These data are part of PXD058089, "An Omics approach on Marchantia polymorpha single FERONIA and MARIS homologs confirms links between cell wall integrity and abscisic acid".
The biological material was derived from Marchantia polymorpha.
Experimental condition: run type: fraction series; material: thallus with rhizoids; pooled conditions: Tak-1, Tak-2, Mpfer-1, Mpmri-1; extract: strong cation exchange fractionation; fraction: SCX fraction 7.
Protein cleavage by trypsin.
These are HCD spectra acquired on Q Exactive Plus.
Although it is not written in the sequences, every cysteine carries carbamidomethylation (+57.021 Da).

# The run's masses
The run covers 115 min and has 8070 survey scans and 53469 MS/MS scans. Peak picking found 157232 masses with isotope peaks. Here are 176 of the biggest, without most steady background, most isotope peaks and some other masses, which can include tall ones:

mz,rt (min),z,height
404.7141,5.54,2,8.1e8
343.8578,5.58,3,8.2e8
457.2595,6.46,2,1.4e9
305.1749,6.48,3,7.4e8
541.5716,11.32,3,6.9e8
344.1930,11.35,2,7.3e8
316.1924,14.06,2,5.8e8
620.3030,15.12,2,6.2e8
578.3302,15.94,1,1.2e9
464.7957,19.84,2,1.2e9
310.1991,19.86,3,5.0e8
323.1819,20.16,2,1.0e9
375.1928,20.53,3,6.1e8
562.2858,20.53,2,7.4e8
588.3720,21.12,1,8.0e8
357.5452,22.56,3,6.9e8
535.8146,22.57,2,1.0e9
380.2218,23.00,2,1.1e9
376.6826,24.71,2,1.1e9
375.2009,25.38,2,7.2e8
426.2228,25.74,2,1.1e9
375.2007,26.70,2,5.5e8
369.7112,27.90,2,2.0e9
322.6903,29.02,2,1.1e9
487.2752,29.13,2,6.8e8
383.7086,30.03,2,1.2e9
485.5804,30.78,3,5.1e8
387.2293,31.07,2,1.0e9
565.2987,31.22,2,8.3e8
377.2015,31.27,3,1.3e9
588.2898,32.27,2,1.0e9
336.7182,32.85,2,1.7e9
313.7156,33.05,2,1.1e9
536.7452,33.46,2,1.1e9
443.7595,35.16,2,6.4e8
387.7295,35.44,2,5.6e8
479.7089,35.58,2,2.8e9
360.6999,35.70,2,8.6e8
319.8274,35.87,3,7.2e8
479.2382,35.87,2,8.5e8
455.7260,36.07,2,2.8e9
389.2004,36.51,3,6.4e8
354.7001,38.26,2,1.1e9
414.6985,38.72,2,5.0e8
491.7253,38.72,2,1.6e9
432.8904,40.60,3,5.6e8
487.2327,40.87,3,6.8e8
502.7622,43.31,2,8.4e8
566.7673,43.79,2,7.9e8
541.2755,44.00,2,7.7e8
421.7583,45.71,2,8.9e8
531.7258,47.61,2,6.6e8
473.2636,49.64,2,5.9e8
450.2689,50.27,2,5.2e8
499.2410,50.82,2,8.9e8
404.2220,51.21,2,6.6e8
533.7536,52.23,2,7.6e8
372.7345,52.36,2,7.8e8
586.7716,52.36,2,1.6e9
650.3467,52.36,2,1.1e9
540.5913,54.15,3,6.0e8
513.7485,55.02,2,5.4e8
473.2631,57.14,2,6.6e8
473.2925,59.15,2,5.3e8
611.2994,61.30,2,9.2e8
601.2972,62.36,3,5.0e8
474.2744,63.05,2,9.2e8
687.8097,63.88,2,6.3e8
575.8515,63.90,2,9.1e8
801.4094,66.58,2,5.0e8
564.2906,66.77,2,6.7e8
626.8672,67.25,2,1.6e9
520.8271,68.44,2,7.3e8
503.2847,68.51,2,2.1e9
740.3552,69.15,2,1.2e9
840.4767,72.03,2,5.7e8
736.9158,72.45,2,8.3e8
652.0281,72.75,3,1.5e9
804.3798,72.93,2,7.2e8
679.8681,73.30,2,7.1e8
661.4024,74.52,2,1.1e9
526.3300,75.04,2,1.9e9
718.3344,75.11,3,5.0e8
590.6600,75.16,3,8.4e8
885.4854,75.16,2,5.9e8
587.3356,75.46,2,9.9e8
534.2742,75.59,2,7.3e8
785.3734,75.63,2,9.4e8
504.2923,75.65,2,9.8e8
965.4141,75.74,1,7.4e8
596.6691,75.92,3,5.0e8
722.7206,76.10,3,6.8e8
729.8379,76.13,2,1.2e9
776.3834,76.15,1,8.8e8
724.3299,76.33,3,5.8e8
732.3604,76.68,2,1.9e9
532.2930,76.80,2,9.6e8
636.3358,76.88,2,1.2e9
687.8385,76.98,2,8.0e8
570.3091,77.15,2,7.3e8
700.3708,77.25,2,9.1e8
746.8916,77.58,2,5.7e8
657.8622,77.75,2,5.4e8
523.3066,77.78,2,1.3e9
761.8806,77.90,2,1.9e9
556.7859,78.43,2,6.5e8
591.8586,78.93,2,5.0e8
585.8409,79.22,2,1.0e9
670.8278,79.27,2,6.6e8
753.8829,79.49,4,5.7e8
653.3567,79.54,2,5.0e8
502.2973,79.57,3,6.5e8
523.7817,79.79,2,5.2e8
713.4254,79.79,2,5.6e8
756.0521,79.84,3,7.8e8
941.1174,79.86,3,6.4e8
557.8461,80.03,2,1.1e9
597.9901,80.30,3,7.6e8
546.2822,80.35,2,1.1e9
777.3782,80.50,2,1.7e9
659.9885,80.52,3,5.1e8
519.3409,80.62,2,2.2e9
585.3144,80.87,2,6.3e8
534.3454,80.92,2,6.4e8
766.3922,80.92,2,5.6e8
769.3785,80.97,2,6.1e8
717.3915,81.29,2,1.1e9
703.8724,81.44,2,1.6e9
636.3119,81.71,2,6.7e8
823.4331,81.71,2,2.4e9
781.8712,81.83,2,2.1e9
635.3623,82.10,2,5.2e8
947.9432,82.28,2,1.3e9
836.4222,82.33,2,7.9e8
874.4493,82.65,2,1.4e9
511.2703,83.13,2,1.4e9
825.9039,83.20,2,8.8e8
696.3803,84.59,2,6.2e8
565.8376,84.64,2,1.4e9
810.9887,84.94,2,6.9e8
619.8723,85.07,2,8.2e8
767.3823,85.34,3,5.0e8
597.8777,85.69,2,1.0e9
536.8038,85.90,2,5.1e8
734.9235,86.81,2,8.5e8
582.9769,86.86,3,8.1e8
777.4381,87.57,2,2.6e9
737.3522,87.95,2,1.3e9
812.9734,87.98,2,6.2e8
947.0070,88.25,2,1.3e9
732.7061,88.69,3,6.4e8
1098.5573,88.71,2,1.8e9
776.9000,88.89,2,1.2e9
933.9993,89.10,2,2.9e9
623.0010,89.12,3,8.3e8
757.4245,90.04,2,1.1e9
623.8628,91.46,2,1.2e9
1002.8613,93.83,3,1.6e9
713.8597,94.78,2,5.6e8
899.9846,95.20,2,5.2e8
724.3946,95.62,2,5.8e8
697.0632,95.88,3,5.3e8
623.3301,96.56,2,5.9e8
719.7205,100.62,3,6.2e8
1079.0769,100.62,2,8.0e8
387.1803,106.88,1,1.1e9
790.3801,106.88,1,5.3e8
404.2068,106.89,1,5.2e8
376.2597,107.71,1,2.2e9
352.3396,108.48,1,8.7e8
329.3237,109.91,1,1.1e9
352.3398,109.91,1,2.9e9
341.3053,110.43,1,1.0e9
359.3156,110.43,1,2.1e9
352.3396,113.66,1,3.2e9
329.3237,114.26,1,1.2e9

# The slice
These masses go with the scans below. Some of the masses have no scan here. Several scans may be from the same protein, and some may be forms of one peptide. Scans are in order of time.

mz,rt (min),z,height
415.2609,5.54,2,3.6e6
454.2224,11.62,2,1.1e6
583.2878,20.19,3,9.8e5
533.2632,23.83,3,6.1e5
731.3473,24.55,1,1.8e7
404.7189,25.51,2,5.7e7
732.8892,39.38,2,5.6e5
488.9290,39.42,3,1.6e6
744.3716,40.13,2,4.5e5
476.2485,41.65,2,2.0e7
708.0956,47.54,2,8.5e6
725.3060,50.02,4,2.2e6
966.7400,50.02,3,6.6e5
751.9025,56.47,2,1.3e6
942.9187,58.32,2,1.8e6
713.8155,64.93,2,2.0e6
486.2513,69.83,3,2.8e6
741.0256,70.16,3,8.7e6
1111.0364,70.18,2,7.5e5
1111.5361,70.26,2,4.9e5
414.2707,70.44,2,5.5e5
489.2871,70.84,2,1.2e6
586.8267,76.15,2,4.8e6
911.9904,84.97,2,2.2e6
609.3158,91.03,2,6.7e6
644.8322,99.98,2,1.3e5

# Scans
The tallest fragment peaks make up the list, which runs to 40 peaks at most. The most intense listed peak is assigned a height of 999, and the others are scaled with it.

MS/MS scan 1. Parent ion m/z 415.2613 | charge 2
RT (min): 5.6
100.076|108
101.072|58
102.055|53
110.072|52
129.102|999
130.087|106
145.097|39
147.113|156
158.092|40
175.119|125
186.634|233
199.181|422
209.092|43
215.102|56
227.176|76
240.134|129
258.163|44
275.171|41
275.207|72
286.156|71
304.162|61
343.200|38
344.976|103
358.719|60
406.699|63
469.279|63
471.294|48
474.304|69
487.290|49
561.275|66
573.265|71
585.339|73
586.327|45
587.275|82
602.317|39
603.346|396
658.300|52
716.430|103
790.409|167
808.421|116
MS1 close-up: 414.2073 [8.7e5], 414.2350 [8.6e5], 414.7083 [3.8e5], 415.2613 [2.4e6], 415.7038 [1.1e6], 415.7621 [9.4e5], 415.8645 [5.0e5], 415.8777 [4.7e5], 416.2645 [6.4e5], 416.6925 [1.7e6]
Peptide call: LIEAQKK (confidence 0.90)
Fragment assignments:
mz,ion
147.11,y1+
275.21,y2+
474.30,y4+
603.35,y5+
716.43,y6+
358.72,y6++
227.18,b2+
129.10,y1-H2O+
130.09,y1-NH3+
585.34,y5-H2O+
199.18,a2+
101.07,immonium Q
102.06,immonium E

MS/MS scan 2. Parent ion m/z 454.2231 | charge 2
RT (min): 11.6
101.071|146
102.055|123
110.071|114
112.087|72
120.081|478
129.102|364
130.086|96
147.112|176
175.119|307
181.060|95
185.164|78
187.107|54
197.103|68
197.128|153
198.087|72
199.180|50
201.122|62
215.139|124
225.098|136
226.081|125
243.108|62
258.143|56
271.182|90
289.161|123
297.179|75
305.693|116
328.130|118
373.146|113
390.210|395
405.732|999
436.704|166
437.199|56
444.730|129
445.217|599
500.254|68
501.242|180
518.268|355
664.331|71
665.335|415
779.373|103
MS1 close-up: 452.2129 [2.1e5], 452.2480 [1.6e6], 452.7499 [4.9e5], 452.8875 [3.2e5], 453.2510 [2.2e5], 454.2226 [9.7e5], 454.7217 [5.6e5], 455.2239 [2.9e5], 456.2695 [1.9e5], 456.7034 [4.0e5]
Peptide call: QNFQTNR (confidence 0.99)
Fragment assignments:
mz,ion
175.12,y1+
289.16,y2+
390.21,y3+
518.27,y4+
665.34,y5+
779.37,y6+
243.11,b2+
500.25,y4-H2O+
501.24,y4-NH3+
225.10,b2-H2O+
226.08,b2-NH3+
373.15,b3-NH3+
101.07,a1+
445.22,parent-H2O++
112.09,immonium R-NH3
120.08,immonium F

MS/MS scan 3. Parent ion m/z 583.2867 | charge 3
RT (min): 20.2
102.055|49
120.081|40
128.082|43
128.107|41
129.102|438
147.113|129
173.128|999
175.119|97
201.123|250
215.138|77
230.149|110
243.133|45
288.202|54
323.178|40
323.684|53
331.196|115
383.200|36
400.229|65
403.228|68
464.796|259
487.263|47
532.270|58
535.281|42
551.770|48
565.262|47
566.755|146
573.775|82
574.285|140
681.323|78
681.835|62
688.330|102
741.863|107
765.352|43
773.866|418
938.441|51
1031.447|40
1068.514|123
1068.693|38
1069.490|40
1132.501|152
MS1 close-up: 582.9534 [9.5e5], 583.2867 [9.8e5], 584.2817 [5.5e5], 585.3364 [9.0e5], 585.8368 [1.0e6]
Peptide call: SLGQTKPM[Oxidation]EANSSPQR as its M+1 isotope (confidence 0.98)
Fragment assignments:
mz,ion
175.12,y1+
400.23,y3+
487.26,y4+
574.29,y5+
688.33,y6+
1132.50,y10+
566.76,y10++
681.32,y12++
773.87,y14++
201.12,b2+
383.20,y3-NH3+
741.86,y14-CH4SO++
765.35,y14-NH3++
173.13,a2+
230.15,a3+
102.06,immonium E

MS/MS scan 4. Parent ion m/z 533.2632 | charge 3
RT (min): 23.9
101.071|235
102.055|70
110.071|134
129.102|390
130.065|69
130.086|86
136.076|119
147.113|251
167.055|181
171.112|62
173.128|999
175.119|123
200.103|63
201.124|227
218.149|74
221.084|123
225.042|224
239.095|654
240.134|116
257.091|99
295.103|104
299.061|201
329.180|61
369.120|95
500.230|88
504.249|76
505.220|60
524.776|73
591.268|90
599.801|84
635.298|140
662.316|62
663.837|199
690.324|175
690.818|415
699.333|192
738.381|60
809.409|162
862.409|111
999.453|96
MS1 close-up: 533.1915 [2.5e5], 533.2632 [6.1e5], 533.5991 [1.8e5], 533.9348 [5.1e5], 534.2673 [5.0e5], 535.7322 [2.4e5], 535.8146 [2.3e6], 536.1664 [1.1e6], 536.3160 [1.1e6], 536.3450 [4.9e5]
Peptide call: TVQAQAHAEGMGQAAK (confidence 0.99)
Fragment assignments:
mz,ion
147.11,y1+
218.15,y2+
662.32,y7+
862.41,y9+
999.45,y10+
500.23,y10++
635.30,y13++
699.33,y14++
201.12,b2+
329.18,b3+
591.27,b12++
690.82,b14++
129.10,y1-H2O+
130.09,y1-NH3+
690.32,y14-H2O++
173.13,a2+
200.10,int(QA)
101.07,immonium Q
102.06,immonium E
110.07,immonium H

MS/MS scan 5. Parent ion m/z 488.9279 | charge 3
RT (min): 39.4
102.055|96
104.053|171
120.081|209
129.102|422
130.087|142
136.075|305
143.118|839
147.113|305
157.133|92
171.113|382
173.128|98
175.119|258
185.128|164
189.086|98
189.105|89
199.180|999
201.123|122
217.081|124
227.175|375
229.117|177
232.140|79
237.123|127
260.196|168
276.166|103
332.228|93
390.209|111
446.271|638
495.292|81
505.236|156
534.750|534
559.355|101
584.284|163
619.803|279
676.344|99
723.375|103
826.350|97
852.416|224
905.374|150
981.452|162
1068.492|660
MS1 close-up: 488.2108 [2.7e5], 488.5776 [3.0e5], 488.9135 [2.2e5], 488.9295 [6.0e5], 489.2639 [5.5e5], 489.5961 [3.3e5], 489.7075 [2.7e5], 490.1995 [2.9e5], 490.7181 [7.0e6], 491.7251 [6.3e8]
Peptide call: LLAVSEENNYGKK (confidence 0.99)
Fragment assignments:
mz,ion
147.11,y1+
332.23,y3+
495.29,y4+
723.38,y6+
852.42,y7+
981.45,y8+
1068.49,y9+
534.75,y9++
584.28,y10++
619.80,y11++
676.34,y12++
227.18,b2+
129.10,y1-H2O+
130.09,y1-NH3+
199.18,a2+
143.12,int(AV-CO)
157.13,int(LA-CO)
171.11,int(AV)
185.13,int(LA)
189.09,int(SE-CO)
217.08,int(SE)
102.06,immonium E
136.08,immonium Y

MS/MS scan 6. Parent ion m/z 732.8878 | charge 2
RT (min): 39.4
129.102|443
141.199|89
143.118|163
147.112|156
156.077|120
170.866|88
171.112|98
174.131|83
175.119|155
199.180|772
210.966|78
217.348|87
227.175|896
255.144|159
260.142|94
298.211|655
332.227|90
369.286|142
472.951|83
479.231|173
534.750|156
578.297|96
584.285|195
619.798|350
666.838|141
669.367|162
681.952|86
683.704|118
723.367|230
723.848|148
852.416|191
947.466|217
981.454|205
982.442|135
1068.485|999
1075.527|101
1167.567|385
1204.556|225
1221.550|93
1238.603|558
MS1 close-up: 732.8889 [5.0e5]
Same neutral mass as scan 5, in a different charge state and at about the same time. Recurring here: that scan's y3+, y6+, y7+, y8+, y9+, y9++, y10++ and y11++.
Peptide call: LLAVSEENNYGKK (confidence 0.99)
Fragment assignments:
mz,ion
147.11,y1+
332.23,y3+
723.37,y6+
852.42,y7+
981.45,y8+
1068.49,y9+
534.75,y9++
1167.57,y10+
584.29,y10++
1238.60,y11+
619.80,y11++
227.18,b2+
298.21,b3+
129.10,y1-H2O+
199.18,a2+
143.12,int(AV-CO)
171.11,int(AV)

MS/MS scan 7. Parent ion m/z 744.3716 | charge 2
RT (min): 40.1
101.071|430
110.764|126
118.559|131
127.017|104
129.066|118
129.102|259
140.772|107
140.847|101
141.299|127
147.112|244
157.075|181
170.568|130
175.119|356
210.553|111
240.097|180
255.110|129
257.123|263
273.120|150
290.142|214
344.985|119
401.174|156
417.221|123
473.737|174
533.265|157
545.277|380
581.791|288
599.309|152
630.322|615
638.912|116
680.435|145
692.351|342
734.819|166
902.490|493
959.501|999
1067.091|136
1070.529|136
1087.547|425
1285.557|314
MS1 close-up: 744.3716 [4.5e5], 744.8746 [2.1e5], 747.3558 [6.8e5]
Peptide call: GSQQQGPLFQQNR (confidence 0.99)
Fragment assignments:
mz,ion
175.12,y1+
417.22,y3+
545.28,y4+
692.35,y5+
902.49,y7+
959.50,y8+
1087.55,y9+
273.12,b3+
401.17,b4+
1070.53,y9-NH3+
255.11,b3-H2O+
257.12,int(QQ)
101.07,immonium Q

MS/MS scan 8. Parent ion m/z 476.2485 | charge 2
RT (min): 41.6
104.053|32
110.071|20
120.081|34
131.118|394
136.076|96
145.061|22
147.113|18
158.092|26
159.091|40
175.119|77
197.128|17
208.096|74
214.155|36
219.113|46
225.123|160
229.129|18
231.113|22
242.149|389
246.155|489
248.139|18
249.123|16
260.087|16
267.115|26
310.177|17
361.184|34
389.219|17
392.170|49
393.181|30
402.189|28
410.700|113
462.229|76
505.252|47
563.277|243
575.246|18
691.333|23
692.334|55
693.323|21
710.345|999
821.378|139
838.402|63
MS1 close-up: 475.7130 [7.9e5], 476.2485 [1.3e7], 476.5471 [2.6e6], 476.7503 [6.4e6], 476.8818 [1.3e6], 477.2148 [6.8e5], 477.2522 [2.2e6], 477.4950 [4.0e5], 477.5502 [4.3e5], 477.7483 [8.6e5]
Peptide call: LQFTTDAR (confidence 0.99)
Fragment assignments:
mz,ion
175.12,y1+
246.16,y2+
361.18,y3+
462.23,y4+
563.28,y5+
710.35,y6+
838.40,y7+
242.15,b2+
389.22,b3+
158.09,y1-NH3+
229.13,y2-NH3+
692.33,y6-H2O+
693.32,y6-NH3+
821.38,y7-NH3+
410.70,y7-H2O++
225.12,b2-NH3+
214.16,a2+
231.11,int(FT-H2O)
249.12,int(FT)
120.08,immonium F

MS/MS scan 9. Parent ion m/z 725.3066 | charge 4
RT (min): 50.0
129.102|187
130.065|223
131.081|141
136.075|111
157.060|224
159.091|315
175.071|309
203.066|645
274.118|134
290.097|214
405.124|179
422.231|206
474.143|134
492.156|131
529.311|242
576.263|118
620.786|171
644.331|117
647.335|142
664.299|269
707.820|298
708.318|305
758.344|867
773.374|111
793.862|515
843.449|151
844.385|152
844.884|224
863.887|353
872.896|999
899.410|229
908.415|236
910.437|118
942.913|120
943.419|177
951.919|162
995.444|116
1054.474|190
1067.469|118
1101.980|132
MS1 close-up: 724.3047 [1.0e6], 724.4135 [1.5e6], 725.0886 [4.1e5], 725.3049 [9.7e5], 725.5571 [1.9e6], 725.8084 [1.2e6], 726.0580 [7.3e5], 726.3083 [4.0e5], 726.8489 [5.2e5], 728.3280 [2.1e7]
Peptide call: SDSDSWSGSSSAGTATSSWGSHEDERPK (confidence 0.99)
Fragment assignments:
mz,ion
529.31,y4+
644.33,y5+
773.37,y6+
910.44,y7+
620.79,y10++
664.30,y11++
707.82,y12++
758.34,y13++
793.86,y14++
844.39,y15++
872.90,y16++
908.42,y17++
951.92,y18++
995.44,y19++
1067.47,y21++
203.07,b2+
290.10,b3+
405.12,b4+
492.16,b5+
129.10,y1-H2O+
863.89,y16-H2O++
899.41,y17-H2O++
943.42,y18-NH3++
1101.98,y22-H2O++
474.14,b5-H2O+
175.07,a2+
274.12,int(SW)
159.09,immonium W
708.32,y12++ M+1
844.88,y15++ M+1

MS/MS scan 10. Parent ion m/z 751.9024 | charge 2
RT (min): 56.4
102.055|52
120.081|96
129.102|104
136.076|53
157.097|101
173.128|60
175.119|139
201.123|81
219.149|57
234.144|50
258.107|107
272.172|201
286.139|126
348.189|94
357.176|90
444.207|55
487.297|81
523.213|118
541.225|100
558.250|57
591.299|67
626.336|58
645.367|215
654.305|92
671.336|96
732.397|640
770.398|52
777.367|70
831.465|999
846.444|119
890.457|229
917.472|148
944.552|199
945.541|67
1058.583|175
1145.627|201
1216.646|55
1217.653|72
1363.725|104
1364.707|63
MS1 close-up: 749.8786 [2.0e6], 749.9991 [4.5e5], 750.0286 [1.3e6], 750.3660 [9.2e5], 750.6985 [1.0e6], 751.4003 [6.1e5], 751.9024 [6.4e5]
Peptide call: VGEASNIVSGTGGVVR as its M+1 isotope (confidence 0.99)
Fragment assignments:
mz,ion
175.12,y1+
487.30,y5+
645.37,y7+
732.40,y8+
831.47,y9+
944.55,y10+
1058.58,y11+
1145.63,y12+
1216.65,y13+
157.10,b2+
286.14,b3+
357.18,b4+
444.21,b5+
558.25,b6+
671.34,b7+
770.40,b8+
541.23,b6-NH3+
654.31,b7-NH3+
129.10,a2+
258.11,int(GEA)
102.06,immonium E
1217.65,y13+ M+1

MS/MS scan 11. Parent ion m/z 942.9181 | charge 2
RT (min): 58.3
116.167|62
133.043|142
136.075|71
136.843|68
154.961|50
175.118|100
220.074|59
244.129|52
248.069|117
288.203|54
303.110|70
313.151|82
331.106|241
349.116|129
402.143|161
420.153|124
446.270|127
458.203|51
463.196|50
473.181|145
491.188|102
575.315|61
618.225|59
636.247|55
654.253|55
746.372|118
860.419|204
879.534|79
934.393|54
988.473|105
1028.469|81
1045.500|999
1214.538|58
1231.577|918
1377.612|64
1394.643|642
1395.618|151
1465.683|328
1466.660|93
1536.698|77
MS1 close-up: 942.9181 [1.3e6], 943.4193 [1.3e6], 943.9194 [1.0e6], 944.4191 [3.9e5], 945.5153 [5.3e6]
Peptide call: CSTAAYWGQNGNEGTLR (confidence 0.99)
Fragment assignments:
mz,ion
175.12,y1+
288.20,y2+
446.27,y4+
575.32,y5+
746.37,y7+
860.42,y8+
988.47,y9+
1045.50,y10+
1231.58,y11+
1394.64,y12+
1465.68,y13+
1536.70,y14+
248.07,b2+
349.12,b3+
420.15,b4+
491.19,b5+
654.25,b6+
1028.47,y10-NH3+
1214.54,y11-NH3+
1377.61,y12-NH3+
331.11,b3-H2O+
402.14,b4-H2O+
473.18,b5-H2O+
636.25,b6-H2O+
133.04,a1+
220.07,a2+
463.20,a5+
934.39,parent-NH3++
244.13,int(TAA)
136.08,immonium Y

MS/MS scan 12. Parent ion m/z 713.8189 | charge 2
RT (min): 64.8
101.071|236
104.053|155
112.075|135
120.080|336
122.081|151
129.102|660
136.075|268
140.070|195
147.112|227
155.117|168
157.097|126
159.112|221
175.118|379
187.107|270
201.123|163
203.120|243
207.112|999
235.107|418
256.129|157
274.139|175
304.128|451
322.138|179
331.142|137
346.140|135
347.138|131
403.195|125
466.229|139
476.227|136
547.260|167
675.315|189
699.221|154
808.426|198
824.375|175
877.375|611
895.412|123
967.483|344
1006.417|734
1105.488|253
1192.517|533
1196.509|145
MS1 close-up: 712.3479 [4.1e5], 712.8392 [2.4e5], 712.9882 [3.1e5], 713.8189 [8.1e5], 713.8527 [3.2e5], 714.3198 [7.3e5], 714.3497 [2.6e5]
Peptide call: SFSVESDQAWDR (confidence 0.99)
Fragment assignments:
mz,ion
175.12,y1+
476.23,y3+
547.26,y4+
675.32,y5+
877.38,y7+
1006.42,y8+
1105.49,y9+
1192.52,y10+
235.11,b2+
322.14,b3+
304.13,b3-H2O+
403.20,b4-H2O+
207.11,a2+
159.11,int(SV-CO)
187.11,int(SV)
101.07,immonium Q
120.08,immonium F

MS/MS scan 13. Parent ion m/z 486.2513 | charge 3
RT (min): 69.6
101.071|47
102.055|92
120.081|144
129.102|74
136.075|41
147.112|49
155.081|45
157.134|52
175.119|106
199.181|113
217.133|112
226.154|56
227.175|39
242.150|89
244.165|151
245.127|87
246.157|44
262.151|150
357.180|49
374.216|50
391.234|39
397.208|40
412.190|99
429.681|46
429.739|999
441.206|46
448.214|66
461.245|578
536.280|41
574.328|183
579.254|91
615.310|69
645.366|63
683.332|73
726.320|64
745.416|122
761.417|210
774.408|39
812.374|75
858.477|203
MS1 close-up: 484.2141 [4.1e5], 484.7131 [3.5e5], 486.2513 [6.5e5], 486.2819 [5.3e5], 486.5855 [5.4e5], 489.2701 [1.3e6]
Peptide call: NPQTIEEAISQAR (confidence 0.99)
Fragment assignments:
mz,ion
175.12,y1+
246.16,y2+
374.22,y3+
461.25,y4+
574.33,y5+
645.37,y6+
774.41,y7+
441.21,b4+
683.33,b6+
812.37,b7+
536.28,b5-H2O+
101.07,immonium Q
102.06,immonium E

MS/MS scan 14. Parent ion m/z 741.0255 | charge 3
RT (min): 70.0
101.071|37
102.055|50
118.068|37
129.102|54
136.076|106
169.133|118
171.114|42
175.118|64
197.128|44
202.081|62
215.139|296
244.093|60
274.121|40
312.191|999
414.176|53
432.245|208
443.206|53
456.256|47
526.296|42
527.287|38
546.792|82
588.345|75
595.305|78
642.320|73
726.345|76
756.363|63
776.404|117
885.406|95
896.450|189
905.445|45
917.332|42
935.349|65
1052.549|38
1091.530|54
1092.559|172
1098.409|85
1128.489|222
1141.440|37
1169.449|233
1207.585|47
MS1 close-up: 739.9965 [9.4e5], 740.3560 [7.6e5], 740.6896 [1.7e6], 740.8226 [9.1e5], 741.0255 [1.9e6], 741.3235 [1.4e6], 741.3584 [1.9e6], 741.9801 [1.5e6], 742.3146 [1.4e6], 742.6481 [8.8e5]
Peptide call: RIGEADNEQDPVGLMYPTSK as its M+1 isotope (confidence 0.99)
Fragment assignments:
mz,ion
432.25,y4+
595.31,y5+
726.35,y6+
896.45,y8+
1092.56,y10+
546.79,y10++
1207.59,y11+
456.26,b4+
527.29,b5+
642.32,b6+
756.36,b7+
885.41,b8+
443.21,b8++
1128.49,b10+
129.10,y1-H2O+
101.07,immonium Q
102.06,immonium E
136.08,immonium Y

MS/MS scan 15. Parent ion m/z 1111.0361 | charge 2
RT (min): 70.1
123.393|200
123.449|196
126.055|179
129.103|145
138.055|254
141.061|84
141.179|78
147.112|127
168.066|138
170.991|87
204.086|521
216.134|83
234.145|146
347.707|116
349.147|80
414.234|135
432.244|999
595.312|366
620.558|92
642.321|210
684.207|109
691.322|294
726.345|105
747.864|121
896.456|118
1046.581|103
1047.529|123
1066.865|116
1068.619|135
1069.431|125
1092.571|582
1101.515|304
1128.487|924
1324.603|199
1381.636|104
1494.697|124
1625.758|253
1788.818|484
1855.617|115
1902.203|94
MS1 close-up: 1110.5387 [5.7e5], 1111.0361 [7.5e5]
Peptide call: RIGEADNEQDPVGLMYPTSK as its M+1 isotope (confidence 0.90)
Fragment assignments:
mz,ion
147.11,y1+
234.15,y2+
432.24,y4+
595.31,y5+
726.35,y6+
896.46,y8+
1092.57,y10+
642.32,b6+
1128.49,b10+
1324.60,b12+
1381.64,b13+
691.32,b13++
1494.70,b14+
747.86,b14++
1625.76,b15+
1788.82,b16+
129.10,y1-H2O+
216.13,y2-H2O+
414.23,y4-H2O+
1101.52,parent-H2O++

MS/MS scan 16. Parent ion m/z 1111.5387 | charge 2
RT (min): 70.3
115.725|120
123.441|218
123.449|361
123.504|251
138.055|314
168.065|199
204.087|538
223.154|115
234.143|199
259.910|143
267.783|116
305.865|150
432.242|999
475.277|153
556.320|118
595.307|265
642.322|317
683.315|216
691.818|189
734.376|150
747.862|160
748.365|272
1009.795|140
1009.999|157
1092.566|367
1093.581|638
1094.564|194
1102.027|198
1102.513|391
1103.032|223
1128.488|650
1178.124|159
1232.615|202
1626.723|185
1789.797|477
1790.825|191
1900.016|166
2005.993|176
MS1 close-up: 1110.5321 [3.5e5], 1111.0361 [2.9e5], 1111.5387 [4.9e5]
Peptide call: RIGEADNEQDPVGLMYPTSK as its M+2 isotope (confidence 0.90)
Fragment assignments:
mz,ion
234.14,y2+
432.24,y4+
595.31,y5+
1092.57,y10+
642.32,b6+
1128.49,b10+
747.86,b14++
1102.03,parent-NH3++
748.37,b14++ M+1

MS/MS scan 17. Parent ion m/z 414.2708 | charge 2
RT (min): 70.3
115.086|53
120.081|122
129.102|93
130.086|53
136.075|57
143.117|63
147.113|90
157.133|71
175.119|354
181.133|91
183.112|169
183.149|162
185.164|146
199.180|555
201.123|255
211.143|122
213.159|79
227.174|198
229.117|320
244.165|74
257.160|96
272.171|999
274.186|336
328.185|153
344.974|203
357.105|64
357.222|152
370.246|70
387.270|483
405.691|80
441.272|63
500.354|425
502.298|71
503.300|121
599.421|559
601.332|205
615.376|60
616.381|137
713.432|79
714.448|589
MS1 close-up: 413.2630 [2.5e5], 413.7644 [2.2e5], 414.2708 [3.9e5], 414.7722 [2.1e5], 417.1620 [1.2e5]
Peptide call: LDVILVR (confidence 0.99)
Fragment assignments:
mz,ion
175.12,y1+
274.19,y2+
387.27,y3+
500.35,y4+
599.42,y5+
714.45,y6+
229.12,b2+
328.19,b3+
441.27,b4+
257.16,y2-NH3+
370.25,y3-NH3+
201.12,a2+
185.16,int(VI-CO)
199.18,int(IL-CO)
213.16,int(VI)
227.17,int(IL)

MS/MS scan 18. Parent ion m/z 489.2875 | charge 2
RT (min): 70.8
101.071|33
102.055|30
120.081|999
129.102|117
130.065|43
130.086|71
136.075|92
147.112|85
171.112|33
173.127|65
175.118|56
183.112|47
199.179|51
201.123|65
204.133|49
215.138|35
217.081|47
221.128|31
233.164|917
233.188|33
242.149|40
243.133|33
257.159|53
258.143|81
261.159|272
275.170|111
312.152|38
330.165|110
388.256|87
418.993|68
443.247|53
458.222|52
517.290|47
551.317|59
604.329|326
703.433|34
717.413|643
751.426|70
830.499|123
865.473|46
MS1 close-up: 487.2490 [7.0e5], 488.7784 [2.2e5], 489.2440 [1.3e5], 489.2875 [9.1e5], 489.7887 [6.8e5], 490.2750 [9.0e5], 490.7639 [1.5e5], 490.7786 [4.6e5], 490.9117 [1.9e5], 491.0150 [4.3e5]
Peptide call: FLISELQK (confidence 0.99)
Fragment assignments:
mz,ion
147.11,y1+
275.17,y2+
388.26,y3+
517.29,y4+
604.33,y5+
717.41,y6+
830.50,y7+
261.16,b2+
129.10,y1-H2O+
130.09,y1-NH3+
257.16,y2-H2O+
258.14,y2-NH3+
233.16,a2+
173.13,int(IS-CO)
183.11,int(IS-H2O)
201.12,int(IS)
215.14,int(EL-CO)
217.08,int(SE)
242.15,int(LQ)
243.13,int(EL)
312.15,int(ISE-H2O)
330.17,int(ISE)
443.25,int(LISE)
458.22,int(SELQ)
101.07,immonium Q
102.06,immonium E
120.08,immonium F

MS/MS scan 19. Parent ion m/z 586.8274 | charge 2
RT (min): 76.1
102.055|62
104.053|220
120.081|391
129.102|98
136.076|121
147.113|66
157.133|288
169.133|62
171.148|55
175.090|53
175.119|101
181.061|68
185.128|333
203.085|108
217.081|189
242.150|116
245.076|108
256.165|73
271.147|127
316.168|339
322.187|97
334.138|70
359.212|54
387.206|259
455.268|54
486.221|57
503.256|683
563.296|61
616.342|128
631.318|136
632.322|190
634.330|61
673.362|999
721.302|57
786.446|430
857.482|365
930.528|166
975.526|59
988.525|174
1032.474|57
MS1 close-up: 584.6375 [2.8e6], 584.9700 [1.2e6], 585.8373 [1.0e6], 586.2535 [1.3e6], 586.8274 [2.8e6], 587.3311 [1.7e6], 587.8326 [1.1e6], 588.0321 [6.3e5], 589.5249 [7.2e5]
Peptide call: ALMALGLPSSGR (confidence 0.99)
Fragment assignments:
mz,ion
175.12,y1+
503.26,y5+
616.34,y6+
673.36,y7+
786.45,y8+
857.48,y9+
988.53,y10+
185.13,b2+
316.17,b3+
387.21,b4+
157.13,a2+
359.21,a4+
175.09,int(MA-CO)
203.09,int(MA)
242.15,int(ALG)
104.05,immonium M

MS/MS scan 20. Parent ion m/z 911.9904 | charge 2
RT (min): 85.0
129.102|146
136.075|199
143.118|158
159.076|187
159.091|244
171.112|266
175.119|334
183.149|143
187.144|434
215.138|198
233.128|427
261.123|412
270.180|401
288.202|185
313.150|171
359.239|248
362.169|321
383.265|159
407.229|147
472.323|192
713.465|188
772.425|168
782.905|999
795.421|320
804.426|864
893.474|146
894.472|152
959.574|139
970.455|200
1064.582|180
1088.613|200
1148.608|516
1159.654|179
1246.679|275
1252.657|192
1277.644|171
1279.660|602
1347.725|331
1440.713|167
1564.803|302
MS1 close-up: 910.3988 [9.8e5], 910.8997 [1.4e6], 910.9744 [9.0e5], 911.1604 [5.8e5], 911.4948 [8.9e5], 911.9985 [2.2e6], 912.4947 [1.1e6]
Peptide call: AVVLYEPQQIQFPYK (confidence 0.98)
Fragment assignments:
mz,ion
407.23,y3+
1148.61,y9+
1277.64,y10+
1440.71,y11+
171.11,b2+
270.18,b3+
383.27,b4+
772.43,b7+
129.10,y1-H2O+
1252.66,b11-NH3+
143.12,a2+
136.08,immonium Y
Further peaks fit a co-eluting peptide: TLPYTSAEM[Oxidation]VQILAIR, 2+, precursor 911.49. Ions: y1+ 175.12, b2+ 215.14, y2+ 288.20, y3+ 359.24, y4+ 472.32, y6+ 713.47, y8+ 959.57, y9+ 1088.61, y10+ 1159.65, y11+ 1246.68, y12+ 1347.73

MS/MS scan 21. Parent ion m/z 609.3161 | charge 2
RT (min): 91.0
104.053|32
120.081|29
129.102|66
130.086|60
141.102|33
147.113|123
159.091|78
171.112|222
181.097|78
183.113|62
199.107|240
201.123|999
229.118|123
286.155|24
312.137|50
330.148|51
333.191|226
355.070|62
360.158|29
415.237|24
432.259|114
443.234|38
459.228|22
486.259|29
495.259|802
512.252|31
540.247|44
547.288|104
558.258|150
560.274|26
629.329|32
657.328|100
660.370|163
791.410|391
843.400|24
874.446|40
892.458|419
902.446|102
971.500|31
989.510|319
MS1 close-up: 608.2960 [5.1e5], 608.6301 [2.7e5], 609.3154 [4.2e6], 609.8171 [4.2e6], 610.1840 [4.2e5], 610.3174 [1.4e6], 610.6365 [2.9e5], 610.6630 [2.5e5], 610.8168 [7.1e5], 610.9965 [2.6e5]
Peptide call: DLPTMLDVWK (confidence 0.99)
Fragment assignments:
mz,ion
147.11,y1+
333.19,y2+
432.26,y3+
547.29,y4+
660.37,y5+
791.41,y6+
892.46,y7+
989.51,y8+
495.26,y8++
229.12,b2+
558.26,b5+
129.10,y1-H2O+
130.09,y1-NH3+
415.24,y3-NH3+
874.45,y7-H2O+
971.50,y8-H2O+
540.25,b5-H2O+
201.12,a2+
171.11,int(PT-CO)
181.10,int(PT-H2O)
199.11,int(PT)
286.16,int(VW)
312.14,int(PTM-H2O)
330.15,int(PTM)
360.16,int(MLD)
443.23,int(LPTM)
459.23,int(MLDV)
657.33,int(PTMLDV)
104.05,immonium M
159.09,immonium W

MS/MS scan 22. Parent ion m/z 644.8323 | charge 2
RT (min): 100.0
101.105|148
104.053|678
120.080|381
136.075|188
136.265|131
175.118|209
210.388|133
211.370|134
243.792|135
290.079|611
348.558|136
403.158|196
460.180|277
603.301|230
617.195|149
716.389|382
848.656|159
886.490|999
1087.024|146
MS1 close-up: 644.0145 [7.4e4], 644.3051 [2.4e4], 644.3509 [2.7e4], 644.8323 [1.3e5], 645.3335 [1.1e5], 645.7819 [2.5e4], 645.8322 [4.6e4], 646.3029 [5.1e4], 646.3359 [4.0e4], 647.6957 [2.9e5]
Peptide call: none found

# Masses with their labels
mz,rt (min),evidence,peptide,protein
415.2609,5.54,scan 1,LIEAQKK,SAP domain-containing protein (A0AAF6BYR2)
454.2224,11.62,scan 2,QNFQTNR,rps4
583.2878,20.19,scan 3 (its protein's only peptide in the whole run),SLGQTKPM[Oxidation]EANSSPQR as its M+1 isotope,tRNA pseudouridine(55) synthase (A0A176VD04) (rests on one peptide)
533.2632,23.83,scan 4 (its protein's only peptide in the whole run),TVQAQAHAEGMGQAAK,Uncharacterized protein (A0AAF6BMZ2) (rests on one peptide)
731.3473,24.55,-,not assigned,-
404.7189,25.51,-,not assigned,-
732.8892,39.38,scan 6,LLAVSEENNYGKK,chitinase (A0A176VNE6)
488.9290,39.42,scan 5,LLAVSEENNYGKK,chitinase (A0A176VNE6)
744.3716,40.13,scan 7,GSQQQGPLFQQNR,DCD domain-containing protein (A0AAF6BRI3)
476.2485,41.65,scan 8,LQFTTDAR,pyridoxal 5'-phosphate synthase (A0AAF6AZ18)
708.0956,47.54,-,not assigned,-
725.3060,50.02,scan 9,SDSDSWSGSSSAGTATSSWGSHEDERPK,DCD domain-containing protein (A0AAF6BRI3)
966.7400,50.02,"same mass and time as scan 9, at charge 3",SDSDSWSGSSSAGTATSSWGSHEDERPK,DCD domain-containing protein (A0AAF6BRI3)
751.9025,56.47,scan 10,VGEASNIVSGTGGVVR as its M+1 isotope,SAP domain-containing protein (A0AAF6BYR2)
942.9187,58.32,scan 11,CSTAAYWGQNGNEGTLR,chitinase (A0A176VNE6)
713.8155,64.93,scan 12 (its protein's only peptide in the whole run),SFSVESDQAWDR,F-box/LRR-repeat protein 15-like leucin rich repeat domain-containing protein (A0A176WHK1) (rests on one peptide)
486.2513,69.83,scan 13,NPQTIEEAISQAR,SAP domain-containing protein (A0AAF6BYR2)
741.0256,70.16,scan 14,RIGEADNEQDPVGLMYPTSK as its M+1 isotope,SAP domain-containing protein (A0AAF6BYR2)
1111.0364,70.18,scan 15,RIGEADNEQDPVGLMYPTSK as its M+1 isotope,SAP domain-containing protein (A0AAF6BYR2)
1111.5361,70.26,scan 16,RIGEADNEQDPVGLMYPTSK as its M+2 isotope,SAP domain-containing protein (A0AAF6BYR2)
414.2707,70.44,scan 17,LDVILVR,rps4
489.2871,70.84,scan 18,FLISELQK,rps4
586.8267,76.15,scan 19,ALMALGLPSSGR,SAP domain-containing protein (A0AAF6BYR2)
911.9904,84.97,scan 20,AVVLYEPQQIQFPYK,rps4
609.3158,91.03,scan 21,DLPTMLDVWK,chitinase (A0A176VNE6)
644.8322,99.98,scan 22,not assigned,-

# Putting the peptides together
- Scans 1, 10, 13, 14, 15, 16 and 19: 5 peptides of SAP domain-containing protein (Mp_7g12330, A0AAF6BYR2). These scans cover residues 89-101, 170-189, 260-275, 364-375 and 383-389 of its 389 residues.
- Scans 2, 17, 18 and 20: 4 peptides of Ribosomal protein S4 (rps4, A0A2Z6DTG6). These scans cover residues 28-35, 90-96, 151-157 and 175-189 of its 196 residues.
- Scans 5, 6, 11 and 21: 3 peptides of chitinase (Mp_zg00570, A0A176VNE6). These scans cover residues 92-108, 234-246 and 292-301 of its 387 residues.
- Scans 7 and 9: 2 peptides of DCD domain-containing protein (Mp_6g13020, A0AAF6BRI3). These scans cover residues 269-296 and 705-717 of its 1381 residues.